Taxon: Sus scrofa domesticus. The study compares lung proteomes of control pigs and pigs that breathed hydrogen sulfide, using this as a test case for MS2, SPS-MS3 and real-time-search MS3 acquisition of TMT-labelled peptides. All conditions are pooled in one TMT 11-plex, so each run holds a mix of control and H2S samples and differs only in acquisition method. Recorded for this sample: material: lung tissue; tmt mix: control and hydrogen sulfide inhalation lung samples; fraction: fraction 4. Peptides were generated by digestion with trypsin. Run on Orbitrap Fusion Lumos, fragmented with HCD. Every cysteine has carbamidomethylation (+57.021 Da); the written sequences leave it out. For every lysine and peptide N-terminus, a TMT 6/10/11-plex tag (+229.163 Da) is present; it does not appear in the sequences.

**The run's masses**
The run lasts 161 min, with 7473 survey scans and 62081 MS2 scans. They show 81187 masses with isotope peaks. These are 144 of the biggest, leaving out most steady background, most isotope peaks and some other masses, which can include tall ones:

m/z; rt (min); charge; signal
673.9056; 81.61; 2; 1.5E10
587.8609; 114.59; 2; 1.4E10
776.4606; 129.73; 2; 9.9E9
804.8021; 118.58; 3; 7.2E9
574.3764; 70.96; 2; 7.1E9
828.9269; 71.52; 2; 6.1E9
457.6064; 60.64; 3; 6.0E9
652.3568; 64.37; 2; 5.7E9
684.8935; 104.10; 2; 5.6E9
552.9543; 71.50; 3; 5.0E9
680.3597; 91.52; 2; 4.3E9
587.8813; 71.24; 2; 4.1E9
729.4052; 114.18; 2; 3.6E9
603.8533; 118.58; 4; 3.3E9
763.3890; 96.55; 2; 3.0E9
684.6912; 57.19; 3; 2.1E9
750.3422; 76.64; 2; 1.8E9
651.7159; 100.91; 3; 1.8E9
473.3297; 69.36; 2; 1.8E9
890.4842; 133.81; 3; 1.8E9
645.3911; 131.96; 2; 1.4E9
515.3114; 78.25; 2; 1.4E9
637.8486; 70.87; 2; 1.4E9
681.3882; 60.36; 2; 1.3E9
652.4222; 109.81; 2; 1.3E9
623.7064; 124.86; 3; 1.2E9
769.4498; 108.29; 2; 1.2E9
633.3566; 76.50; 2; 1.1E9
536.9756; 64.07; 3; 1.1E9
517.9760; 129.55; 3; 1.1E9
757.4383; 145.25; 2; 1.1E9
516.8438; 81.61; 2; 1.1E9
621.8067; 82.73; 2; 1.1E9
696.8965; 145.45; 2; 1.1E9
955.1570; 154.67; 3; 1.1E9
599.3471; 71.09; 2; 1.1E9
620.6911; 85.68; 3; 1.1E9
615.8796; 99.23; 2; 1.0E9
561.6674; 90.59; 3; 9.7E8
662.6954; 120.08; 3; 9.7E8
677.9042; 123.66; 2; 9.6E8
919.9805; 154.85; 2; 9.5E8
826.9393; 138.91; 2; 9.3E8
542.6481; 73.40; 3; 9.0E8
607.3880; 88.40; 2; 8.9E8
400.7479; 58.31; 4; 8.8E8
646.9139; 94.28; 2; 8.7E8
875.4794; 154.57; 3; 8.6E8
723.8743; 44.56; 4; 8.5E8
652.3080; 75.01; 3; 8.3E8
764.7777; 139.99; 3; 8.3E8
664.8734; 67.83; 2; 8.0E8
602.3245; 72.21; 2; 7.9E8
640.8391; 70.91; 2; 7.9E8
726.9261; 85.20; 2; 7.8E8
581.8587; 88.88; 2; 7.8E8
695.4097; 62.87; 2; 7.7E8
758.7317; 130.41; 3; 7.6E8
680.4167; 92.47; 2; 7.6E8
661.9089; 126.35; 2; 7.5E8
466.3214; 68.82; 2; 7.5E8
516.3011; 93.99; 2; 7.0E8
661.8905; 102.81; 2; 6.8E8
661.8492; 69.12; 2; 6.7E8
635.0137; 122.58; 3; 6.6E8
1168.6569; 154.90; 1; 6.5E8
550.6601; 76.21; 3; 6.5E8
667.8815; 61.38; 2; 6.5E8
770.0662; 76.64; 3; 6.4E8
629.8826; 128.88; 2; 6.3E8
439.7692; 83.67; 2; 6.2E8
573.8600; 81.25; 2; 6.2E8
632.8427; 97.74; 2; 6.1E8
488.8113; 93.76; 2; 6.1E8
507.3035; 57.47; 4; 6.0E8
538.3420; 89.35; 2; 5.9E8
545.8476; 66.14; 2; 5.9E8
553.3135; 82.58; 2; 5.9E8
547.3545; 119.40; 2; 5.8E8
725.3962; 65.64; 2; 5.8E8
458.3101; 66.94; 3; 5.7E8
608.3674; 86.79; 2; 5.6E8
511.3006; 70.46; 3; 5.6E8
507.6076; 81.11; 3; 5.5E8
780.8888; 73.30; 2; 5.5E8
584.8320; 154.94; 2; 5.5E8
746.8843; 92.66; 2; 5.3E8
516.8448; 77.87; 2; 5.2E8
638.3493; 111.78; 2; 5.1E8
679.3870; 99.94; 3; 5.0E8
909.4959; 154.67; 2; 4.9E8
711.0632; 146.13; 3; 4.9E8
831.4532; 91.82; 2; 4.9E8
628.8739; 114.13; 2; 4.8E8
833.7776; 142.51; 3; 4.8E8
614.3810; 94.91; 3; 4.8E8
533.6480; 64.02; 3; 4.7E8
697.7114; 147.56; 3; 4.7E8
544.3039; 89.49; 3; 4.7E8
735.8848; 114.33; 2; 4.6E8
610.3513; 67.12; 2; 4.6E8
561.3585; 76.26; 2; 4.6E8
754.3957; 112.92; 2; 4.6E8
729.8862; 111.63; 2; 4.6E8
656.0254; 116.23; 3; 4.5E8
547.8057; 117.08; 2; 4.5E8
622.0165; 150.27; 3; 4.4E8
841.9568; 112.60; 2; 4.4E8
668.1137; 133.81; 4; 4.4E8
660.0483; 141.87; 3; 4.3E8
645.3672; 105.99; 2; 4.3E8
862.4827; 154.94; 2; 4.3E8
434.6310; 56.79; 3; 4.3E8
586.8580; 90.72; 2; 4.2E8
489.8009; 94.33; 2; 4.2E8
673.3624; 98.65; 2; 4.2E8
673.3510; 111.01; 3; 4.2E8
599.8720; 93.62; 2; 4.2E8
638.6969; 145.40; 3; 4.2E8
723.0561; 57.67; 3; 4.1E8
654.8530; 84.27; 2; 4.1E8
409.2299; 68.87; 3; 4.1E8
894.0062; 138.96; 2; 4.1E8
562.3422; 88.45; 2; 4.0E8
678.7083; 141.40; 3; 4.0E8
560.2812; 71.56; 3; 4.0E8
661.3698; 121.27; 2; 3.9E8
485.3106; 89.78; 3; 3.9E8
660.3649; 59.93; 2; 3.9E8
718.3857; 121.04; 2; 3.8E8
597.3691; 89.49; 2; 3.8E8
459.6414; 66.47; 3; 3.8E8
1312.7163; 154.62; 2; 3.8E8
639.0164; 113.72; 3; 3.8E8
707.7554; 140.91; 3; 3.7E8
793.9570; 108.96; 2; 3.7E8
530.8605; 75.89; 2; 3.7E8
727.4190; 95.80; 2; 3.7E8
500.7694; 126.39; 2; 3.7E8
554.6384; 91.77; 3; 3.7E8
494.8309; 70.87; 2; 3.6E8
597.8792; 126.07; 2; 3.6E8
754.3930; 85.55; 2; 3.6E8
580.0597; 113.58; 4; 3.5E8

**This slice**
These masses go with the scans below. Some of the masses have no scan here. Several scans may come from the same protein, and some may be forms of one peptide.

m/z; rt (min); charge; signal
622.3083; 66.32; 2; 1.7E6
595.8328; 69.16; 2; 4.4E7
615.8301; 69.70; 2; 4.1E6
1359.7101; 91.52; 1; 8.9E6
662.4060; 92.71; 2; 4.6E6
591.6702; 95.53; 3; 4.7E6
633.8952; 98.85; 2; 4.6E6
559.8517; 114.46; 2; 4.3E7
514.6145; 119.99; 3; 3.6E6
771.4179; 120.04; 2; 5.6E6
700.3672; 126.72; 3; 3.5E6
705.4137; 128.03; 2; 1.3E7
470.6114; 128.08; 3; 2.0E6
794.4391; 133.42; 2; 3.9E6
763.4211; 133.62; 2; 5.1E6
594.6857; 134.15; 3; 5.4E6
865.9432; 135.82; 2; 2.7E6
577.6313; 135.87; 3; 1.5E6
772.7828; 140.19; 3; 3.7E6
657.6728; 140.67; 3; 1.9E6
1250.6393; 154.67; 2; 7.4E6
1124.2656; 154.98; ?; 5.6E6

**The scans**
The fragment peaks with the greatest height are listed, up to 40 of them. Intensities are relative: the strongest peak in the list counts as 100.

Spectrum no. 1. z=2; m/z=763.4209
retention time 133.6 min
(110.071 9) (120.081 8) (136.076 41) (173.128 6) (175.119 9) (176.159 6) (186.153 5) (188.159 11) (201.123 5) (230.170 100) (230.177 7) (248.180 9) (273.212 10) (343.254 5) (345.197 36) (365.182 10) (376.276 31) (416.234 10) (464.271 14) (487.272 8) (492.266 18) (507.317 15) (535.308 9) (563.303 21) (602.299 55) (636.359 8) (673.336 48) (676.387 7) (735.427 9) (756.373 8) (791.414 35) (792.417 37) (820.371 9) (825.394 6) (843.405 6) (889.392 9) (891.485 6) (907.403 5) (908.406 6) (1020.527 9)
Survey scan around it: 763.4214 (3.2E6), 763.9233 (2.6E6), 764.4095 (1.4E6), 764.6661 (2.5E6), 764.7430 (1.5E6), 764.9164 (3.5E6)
Possible sequences: {"DFALDVEMK": 0.99}
Fragment matches: cleaved tag 230.170, b(1) 345.197, b(5) 791.414, y(1) 376.276, b(3) 563.303, b(2) 492.266, y(2) 507.317, a(2) 464.271, y(4) 735.427, a(3) 535.308, F immonium 120.081, y(3) 636.359, b(4) 676.387

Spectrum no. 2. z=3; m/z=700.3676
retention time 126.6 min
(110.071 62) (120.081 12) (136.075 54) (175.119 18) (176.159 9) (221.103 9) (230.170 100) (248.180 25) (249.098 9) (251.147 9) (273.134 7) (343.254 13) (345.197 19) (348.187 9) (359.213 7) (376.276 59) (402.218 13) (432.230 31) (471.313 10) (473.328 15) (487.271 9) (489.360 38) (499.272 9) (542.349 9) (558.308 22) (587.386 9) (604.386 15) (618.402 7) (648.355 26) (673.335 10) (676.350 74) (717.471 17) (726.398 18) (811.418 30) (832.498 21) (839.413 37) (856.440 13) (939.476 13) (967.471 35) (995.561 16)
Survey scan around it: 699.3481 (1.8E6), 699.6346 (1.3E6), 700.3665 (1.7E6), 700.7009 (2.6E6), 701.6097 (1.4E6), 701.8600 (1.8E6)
Possible sequences: {"DSPFYQHYDLDLK": 0.99}
Fragment matches: cleaved tag 230.170, b(4) 676.350, H immonium 110.071, y(1) 376.276, Y immonium 136.075, y(2) 489.360, b(5) 839.413, b(6) 967.471, b(2) 432.230, a(5) 811.418, a(4) 648.355, y(5) 832.498, b(1) 345.197, y(4) 717.471, y(6) 995.561, y(3) 604.386, a(6) 939.476, F immonium 120.081

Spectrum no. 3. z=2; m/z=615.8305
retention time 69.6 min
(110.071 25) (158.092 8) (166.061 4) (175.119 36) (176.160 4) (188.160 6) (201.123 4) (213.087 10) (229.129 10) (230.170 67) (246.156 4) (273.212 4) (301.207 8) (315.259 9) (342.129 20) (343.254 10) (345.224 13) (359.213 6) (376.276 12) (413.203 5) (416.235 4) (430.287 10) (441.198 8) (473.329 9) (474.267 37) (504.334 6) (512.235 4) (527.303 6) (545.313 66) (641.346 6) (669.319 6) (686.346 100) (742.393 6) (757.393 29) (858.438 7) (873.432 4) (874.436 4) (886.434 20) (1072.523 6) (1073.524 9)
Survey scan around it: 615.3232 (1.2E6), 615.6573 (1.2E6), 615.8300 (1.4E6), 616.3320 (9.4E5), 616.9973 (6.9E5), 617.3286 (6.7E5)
Possible sequences: {"LSDPDEVAR": 0.99}
Fragment matches: y(6) 686.346, cleaved tag 230.170, b(3) 545.313, y(4) 474.267, y(1) 175.119, b(5) 757.393, b(6) 886.434, int(PDE) 342.129, y(3) 345.224, b(1) 343.254, y(2)-NH3 229.129, b(2) 430.287, int(DP) 213.087, a(1) 315.259, y(1)-NH3 158.092, int(PDEV) 441.198, a(6) 858.438, y(6)-NH3 669.319, b(3)-H2O 527.303, y(2) 246.156, int(PDEVA) 512.235

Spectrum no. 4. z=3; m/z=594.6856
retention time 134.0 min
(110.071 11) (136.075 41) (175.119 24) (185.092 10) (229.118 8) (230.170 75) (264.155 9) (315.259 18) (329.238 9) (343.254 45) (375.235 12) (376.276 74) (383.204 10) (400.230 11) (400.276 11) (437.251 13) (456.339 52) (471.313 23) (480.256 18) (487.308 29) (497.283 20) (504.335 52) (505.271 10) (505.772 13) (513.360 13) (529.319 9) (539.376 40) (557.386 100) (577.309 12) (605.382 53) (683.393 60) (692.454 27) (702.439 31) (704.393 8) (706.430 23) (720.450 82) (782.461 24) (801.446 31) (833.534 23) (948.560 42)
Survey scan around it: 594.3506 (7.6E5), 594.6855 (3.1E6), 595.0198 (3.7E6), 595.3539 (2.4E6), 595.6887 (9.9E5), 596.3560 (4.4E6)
Possible sequences: {"LITYLDQTTQK": 0.99}
Fragment matches: b(3) 557.386, b(4) 720.450, cleaved tag 230.170, y(1) 376.276, y(3) 605.382, b(2) 456.339, y(2) 504.335, b(1) 343.254, b(6) 948.560, Y immonium 136.075, b(3)-H2O 539.376, b(4)-H2O 702.439, y(2)-NH3 487.308, a(4) 692.454, y(4) 706.430, b(5) 833.534, a(1) 315.259, int(LD) 229.118
Likely co-fragmented peptide: VAAPDVVVPTLDTVR (3+), giving y(1) 175.119, y(3) 375.235, b(2) 400.276, b(3) 471.313, b(5) 683.393, y(6) 704.393, b(6) 782.461, y(7) 801.446

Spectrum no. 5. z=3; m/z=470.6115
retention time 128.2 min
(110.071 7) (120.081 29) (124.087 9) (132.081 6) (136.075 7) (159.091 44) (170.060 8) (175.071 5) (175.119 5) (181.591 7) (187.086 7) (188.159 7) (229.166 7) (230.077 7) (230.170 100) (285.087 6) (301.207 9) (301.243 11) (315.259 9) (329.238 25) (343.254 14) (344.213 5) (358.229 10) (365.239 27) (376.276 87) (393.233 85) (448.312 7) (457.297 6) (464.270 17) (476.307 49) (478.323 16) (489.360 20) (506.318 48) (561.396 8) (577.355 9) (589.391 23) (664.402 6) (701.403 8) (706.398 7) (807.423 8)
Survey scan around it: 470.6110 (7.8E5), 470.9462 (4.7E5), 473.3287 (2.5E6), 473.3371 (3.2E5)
Possible sequences: {"YLWDNIK": 0.99}
Fragment matches: cleaved tag 230.170, y(1) 376.276, b(1) 393.233, b(2) 506.318, W immonium 159.091, a(1) 365.239, y(2) 489.360, a(2) 478.323, b(4) 807.423, y(4)-NH3 701.403, int(DN) 230.077, Y immonium 136.075, a(3) 664.402

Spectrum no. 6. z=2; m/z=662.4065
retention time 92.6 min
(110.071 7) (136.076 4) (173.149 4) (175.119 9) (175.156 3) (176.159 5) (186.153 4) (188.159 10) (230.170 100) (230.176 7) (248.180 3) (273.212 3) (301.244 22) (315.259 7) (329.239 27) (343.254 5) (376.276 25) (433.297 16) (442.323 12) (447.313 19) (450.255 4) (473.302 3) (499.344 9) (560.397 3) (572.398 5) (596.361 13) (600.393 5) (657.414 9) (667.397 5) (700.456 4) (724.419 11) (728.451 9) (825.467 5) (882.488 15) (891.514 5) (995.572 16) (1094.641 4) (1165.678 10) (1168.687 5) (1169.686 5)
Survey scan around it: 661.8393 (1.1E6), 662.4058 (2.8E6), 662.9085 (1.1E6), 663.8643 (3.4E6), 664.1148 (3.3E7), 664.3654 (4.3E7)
Possible sequences: {"VLGTGAYGK": 0.99}
Fragment matches: cleaved tag 230.170, b(1) 329.239, y(1) 376.276, a(1) 301.244, y(2) 433.297, y(8) 995.572, y(7) 882.488, y(3) 596.361, b(2) 442.323, y(5) 724.419, b(5) 657.414, b(6) 728.451, b(3) 499.344, y(6) 825.467, b(4) 600.393, b(7) 891.514, y(4) 667.397, a(4) 572.398, a(6) 700.456, Y immonium 136.076

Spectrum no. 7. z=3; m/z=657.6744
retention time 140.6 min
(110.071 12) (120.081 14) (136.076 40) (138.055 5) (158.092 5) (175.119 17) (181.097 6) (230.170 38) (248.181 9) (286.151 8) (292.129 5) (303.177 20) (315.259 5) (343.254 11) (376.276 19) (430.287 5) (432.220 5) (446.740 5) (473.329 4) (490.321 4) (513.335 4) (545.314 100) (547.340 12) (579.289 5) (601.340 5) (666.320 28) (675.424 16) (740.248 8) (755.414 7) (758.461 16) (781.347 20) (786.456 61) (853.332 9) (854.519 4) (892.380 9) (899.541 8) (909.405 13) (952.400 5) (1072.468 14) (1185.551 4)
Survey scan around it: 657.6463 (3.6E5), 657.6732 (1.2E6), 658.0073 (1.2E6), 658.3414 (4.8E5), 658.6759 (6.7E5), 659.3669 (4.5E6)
Possible sequences: {"LSDLQIYQDSFEQR": 0.99}
Fragment matches: b(3) 545.314, b(5) 786.456, Y immonium 136.076, cleaved tag 230.170, y(5) 666.320, y(6) 781.347, y(2) 303.177, y(1) 175.119, a(5) 758.461, F immonium 120.081, y(8) 1072.468, y(7) 909.405, b(1) 343.254, y(7)-NH3 892.380, b(6) 899.541, y(2)-NH3 286.151, a(1) 315.259, b(2) 430.287, y(4) 579.289, int(YQ) 292.129, y(1)-NH3 158.092, y(3) 432.220, y(9) 1185.551

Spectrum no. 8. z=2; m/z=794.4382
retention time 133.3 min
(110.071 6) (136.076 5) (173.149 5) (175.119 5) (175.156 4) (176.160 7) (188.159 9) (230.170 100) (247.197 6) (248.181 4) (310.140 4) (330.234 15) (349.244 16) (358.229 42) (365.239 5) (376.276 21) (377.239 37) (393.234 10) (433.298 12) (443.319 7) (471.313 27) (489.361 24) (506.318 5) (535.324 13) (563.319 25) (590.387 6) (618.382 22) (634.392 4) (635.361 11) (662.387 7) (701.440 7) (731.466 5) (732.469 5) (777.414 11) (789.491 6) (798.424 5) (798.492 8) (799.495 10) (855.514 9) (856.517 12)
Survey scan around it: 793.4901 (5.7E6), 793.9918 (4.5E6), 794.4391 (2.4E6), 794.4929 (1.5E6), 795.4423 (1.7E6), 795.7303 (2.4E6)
Possible sequences: {"YLEYLEDGK": 0.90}
Fragment matches: cleaved tag 230.170, y(1) 376.276, y(2) 433.298, b(3) 635.361, b(1) 393.234, b(4) 798.424, Y immonium 136.076, b(2) 506.318, a(1) 365.239
Likely co-fragmented peptide: QIFIGPPDIK (2+), giving b(2) 471.313, y(2) 489.361, b(3) 618.382, y(4) 701.440, b(4) 731.466, y(5) 798.492, y(6) 855.514

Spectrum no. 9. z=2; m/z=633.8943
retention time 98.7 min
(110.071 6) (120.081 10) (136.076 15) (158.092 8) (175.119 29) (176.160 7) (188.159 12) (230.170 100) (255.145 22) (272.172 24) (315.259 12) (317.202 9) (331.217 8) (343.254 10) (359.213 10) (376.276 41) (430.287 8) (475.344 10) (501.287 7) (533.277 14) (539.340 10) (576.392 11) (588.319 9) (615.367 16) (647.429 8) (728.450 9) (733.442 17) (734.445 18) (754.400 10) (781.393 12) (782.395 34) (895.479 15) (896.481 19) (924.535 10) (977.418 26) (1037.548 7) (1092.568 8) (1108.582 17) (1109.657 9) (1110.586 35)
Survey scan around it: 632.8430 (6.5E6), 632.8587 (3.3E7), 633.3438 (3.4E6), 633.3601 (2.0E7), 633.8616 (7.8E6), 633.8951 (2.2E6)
Possible sequences: {"ISANLYK": 0.65, "LSANLYK": 0.30}
These differ only by I and L, which have the same mass.
Fragment matches under the best match: cleaved tag 230.170, y(1) 376.276, b(4) 615.367, Y immonium 136.076, a(1) 315.259, b(1) 343.254, y(2) 539.340, y(6) 924.535, b(5) 728.450, b(2) 430.287
Likely co-fragmented peptide: SPSSCNDLYATVK (3+), giving y(2) 475.344, b(3) 501.287, y(3) 576.392, b(4) 588.319, y(4) 647.429, b(7) 977.418

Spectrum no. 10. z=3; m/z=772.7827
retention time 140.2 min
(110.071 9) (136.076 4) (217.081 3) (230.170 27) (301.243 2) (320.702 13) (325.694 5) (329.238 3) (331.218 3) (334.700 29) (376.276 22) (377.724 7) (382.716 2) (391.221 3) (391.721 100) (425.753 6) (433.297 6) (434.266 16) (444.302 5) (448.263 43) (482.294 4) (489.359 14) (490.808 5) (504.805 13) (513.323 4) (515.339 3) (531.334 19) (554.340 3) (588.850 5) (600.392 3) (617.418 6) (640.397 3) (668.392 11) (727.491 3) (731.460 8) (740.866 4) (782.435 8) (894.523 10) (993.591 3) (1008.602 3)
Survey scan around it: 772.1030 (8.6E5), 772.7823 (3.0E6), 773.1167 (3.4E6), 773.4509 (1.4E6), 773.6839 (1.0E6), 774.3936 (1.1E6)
Possible sequences: {"TLSHNLLVSEVYNQLK": 0.99}
Fragment matches: b(5)++ 391.721, b(6)++ 448.263, b(4)++ 334.700, cleaved tag 230.170, y(1) 376.276, b(3) 531.334, y(2) 489.359, b(7)++ 504.805, b(4) 668.392, y(5) 894.523, H immonium 110.071, y(4) 731.460, b(5) 782.435, y(3) 617.418, b(4)-H2O++ 325.694, b(9)-H2O++ 588.850, b(2) 444.302, Y immonium 136.076, b(3)-H2O 513.323, y(3)-NH3 600.392, b(8)++ 554.340, b(7) 1008.602, int(SE) 217.081, a(4) 640.397, b(1) 331.218, y(6) 993.591, b(5)-H2O++ 382.716

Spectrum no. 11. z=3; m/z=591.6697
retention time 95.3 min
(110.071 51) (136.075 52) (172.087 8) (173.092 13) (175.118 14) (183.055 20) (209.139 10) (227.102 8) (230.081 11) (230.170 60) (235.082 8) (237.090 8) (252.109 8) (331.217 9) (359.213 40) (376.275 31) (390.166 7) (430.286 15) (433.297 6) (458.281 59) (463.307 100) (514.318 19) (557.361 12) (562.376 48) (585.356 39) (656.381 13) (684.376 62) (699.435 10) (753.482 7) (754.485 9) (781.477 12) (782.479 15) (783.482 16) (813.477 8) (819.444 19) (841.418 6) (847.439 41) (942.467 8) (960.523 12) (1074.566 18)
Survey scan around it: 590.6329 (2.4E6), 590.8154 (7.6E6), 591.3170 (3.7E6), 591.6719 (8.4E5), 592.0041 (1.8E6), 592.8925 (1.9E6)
Possible sequences: {"EVPEYLNHVSK": 0.99}
Fragment matches: y(2) 463.307, b(4) 684.376, cleaved tag 230.170, b(2) 458.281, Y immonium 136.075, H immonium 110.071, y(3) 562.376, b(5) 847.439, b(1) 359.213, y(1) 376.275, a(5) 819.444, b(7) 1074.566, a(2) 430.286, a(4) 656.381, b(6) 960.523, y(4) 699.435, a(1) 331.217, int(NH) 252.109, int(PE) 227.102, y(5) 813.477, int(PEY) 390.166

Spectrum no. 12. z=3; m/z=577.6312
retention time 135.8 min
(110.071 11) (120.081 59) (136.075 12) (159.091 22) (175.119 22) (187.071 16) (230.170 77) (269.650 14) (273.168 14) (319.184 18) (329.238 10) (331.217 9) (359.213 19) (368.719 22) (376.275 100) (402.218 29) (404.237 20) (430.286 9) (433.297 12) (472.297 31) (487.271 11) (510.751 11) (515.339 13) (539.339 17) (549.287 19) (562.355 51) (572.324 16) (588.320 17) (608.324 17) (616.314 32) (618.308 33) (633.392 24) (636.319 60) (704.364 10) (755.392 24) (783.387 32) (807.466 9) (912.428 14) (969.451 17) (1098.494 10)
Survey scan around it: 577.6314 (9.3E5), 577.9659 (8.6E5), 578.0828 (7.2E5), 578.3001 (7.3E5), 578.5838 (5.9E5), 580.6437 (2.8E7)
Possible sequences: {"GDFSFEGEAWK": 0.99}
Fragment matches: y(1) 376.275, cleaved tag 230.170, b(4) 636.319, F immonium 120.081, y(2) 562.355, b(4)-H2O 618.308, b(5) 783.387, b(2) 402.218, a(5) 755.392, y(3) 633.392, W immonium 159.091, b(3) 549.287, b(7) 969.451, a(4) 608.324, int(EG) 187.071, y(2)-NH3++ 273.168, b(6) 912.428, b(8) 1098.494

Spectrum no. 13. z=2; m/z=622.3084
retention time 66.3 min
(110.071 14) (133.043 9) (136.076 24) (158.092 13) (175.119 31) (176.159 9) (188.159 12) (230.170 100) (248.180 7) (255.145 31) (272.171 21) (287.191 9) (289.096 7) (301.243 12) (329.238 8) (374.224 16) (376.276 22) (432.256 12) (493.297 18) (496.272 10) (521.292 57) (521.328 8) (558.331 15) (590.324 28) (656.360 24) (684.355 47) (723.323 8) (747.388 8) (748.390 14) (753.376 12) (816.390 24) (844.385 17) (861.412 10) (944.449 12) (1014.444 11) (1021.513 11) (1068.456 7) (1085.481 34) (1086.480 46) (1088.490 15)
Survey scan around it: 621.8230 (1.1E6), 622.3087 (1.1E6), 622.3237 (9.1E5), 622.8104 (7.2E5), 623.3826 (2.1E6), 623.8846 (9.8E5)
Possible sequences: {"GSFYCQPR": 0.99}
Fragment matches: cleaved tag 230.170, b(3) 521.292, b(4) 684.355, y(1) 175.119, y(2)-NH3 255.145, Y immonium 136.076, a(5) 816.390, a(4) 656.360, y(2) 272.171, a(3) 493.297, b(5) 844.385, b(2) 374.224, y(1)-NH3 158.092, C(cam) immonium 133.043, b(1) 287.191, y(5) 723.323

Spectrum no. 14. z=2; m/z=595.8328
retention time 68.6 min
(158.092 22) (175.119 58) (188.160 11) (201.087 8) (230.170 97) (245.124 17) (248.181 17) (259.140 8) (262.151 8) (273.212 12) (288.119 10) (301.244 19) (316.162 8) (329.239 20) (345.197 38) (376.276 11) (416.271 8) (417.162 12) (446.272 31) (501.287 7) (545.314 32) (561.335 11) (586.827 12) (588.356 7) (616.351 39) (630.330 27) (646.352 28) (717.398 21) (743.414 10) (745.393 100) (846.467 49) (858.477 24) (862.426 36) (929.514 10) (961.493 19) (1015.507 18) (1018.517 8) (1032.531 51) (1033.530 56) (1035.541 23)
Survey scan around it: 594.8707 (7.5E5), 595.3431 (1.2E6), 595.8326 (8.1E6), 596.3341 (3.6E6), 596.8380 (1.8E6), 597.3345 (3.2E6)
Possible sequences: {"VSEAELASR": 0.99}
Fragment matches: b(5) 745.393, cleaved tag 230.170, y(1) 175.119, b(4) 616.351, y(8) 862.426, b(3) 545.314, y(4) 446.272, y(6) 646.352, b(6) 858.477, y(1)-NH3 158.092, a(5) 717.398, b(1) 329.239, a(1) 301.244, y(2)-NH3 245.124, int(SEAE) 417.162, prec-H2O++ 586.827, b(7) 929.514, int(SEA) 288.119, b(2) 416.271, y(3)-NH3 316.162, y(2) 262.151, int(EA) 201.087, a(4) 588.356

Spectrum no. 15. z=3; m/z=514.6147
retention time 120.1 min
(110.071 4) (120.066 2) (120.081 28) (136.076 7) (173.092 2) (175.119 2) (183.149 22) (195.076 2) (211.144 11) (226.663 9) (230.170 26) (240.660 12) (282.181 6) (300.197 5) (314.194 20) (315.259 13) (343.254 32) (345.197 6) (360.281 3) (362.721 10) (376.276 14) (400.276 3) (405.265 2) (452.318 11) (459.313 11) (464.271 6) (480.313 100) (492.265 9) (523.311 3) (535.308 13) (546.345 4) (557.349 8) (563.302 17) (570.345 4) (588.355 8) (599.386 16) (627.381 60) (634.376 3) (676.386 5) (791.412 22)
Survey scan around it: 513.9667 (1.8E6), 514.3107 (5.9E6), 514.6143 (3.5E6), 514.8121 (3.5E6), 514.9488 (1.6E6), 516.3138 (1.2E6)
Against scan 1, this peptide measures about 16.00 Da heavier. Shared peaks include scan 1's b(1), b(2), b(3), b(4), b(5) and y(1). Shifted by that mass: that scan's y(2) to 523.311.
Possible sequences: {"DFALDVEM[+15.9949]K": 0.99}
Fragment matches: F immonium 120.081, cleaved tag 230.170, b(5) 791.412, b(3) 563.302, y(1) 376.276, a(3) 535.308, y(2)-CH4SO 459.313, b(2) 492.265, y(3)-CH4SO 588.355, a(2) 464.271, b(1) 345.197, b(4) 676.386, y(2) 523.311

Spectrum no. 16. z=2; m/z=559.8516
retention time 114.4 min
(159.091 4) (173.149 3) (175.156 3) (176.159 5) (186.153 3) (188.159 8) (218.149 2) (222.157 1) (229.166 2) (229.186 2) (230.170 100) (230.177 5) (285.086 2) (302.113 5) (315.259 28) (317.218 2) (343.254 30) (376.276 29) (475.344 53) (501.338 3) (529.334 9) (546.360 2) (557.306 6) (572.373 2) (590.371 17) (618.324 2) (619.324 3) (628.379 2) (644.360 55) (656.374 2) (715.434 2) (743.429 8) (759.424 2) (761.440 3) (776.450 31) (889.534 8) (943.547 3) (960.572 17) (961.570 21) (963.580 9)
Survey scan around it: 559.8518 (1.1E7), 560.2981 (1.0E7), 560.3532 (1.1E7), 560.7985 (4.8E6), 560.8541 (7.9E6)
Possible sequences: none found

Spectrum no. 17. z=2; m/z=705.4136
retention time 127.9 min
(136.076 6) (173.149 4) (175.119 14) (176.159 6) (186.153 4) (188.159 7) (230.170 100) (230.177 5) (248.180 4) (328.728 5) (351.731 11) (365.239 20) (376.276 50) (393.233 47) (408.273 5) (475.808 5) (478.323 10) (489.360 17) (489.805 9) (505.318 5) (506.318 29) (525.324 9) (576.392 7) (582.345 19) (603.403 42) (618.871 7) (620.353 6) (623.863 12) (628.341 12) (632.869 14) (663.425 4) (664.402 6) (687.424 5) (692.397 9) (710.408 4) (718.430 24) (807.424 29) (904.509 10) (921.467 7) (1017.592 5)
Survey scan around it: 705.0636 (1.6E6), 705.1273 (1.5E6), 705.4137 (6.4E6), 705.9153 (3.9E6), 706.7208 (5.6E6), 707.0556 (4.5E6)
Same neutral mass as scan 5, at another charge and at about the same time. The peaks in common include that scan's b(1), b(2), b(4), y(1) and y(2).
Possible sequences: {"YLWDNIK": 0.99}
Fragment matches: cleaved tag 230.170, y(1) 376.276, b(1) 393.233, y(3) 603.403, b(4) 807.424, b(2) 506.318, y(4) 718.430, a(1) 365.239, y(2) 489.360, a(2) 478.323, y(5) 904.509, b(3) 692.397, b(5) 921.467, a(3) 664.402, Y immonium 136.076, y(6) 1017.592

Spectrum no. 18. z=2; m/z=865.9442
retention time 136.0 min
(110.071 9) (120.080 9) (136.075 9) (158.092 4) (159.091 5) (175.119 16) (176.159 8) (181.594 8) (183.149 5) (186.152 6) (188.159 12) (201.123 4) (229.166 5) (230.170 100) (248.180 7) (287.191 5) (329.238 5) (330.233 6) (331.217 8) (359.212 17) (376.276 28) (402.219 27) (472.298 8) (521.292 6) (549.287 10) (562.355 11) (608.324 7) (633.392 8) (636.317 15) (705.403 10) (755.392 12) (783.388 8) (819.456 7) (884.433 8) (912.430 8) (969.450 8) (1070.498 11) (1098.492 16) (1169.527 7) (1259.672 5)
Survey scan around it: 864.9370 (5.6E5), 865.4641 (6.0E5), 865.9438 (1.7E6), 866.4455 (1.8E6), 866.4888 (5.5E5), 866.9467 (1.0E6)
Same neutral mass as scan 12, in a different charge state and at about the same time. The peaks in common include that scan's b(4), b(5), b(6), b(7), b(8), y(1), y(2) and y(3).
Possible sequences: {"GDFSFEGEAWK": 0.99}
Fragment matches: cleaved tag 230.170, y(1) 376.276, b(2) 402.219, b(8) 1098.492, b(4) 636.317, a(5) 755.392, a(8) 1070.498, y(2) 562.355, b(3) 549.287, F immonium 120.080, b(6) 912.430, b(5) 783.388, b(7) 969.450, a(6) 884.433, y(3) 633.392, b(9) 1169.527, y(5) 819.456, a(4) 608.324, a(3) 521.292, b(1) 287.191, W immonium 159.091

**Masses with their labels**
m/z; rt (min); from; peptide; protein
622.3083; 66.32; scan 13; GSFYCQPR; FBLN2
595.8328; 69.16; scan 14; VSEAELASR; FBLN2
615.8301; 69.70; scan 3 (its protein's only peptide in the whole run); LSDPDEVAR; ETS1 (rests on one peptide)
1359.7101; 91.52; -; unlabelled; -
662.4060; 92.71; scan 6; VLGTGAYGK; RPS6KA5
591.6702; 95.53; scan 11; EVPEYLNHVSK; a variant or close relative of CUL4B
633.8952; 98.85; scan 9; ISANLYK (I or L uncertain); CUL4B
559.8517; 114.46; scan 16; unlabelled; -
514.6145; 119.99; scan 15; DFALDVEM[+15.9949]K; FBLN2
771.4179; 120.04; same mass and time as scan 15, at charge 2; DFALDVEM[+15.9949]K; FBLN2
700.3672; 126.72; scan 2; DSPFYQHYDLDLK; RPS6KA5
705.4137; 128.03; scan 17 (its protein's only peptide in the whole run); YLWDNIK; L1 transposable element RRM domain-containing protein (A0A8D1WSD0) (rests on one peptide)
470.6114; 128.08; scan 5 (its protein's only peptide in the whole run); YLWDNIK; L1 transposable element RRM domain-containing protein (A0A8D1WSD0) (rests on one peptide)
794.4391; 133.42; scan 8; YLEYLEDGK; WDR26
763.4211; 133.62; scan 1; DFALDVEMK; FBLN2
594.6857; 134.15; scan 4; LITYLDQTTQK; CUL4B
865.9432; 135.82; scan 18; GDFSFEGEAWK; RPS6KA5
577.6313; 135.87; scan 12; GDFSFEGEAWK; RPS6KA5
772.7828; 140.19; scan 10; TLSHNLLVSEVYNQLK; CUL4B
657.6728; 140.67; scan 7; LSDLQIYQDSFEQR; CUL4B
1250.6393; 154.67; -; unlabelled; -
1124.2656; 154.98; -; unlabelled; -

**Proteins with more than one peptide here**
- Scans 1, 13, 14 and 15: 3 peptides of Fibulin-2 (FBLN2, A0A8D1H447). These scans cover residues 567-575, 823-830 and 1190-1198 of its 1221 residues.
- Scans 2, 6, 12 and 18: 3 peptides of Ribosomal protein S6 kinase alpha-5 (RPS6KA5, A0A4X1STI8). These scans cover residues 212-220, 574-586 and 802-812 of its 957 residues.
- Scans 4, 7, 9, 10 and 11: 5 peptides of Cullin-4B (CUL4B, A0A0B8RVZ1) or of its close relatives.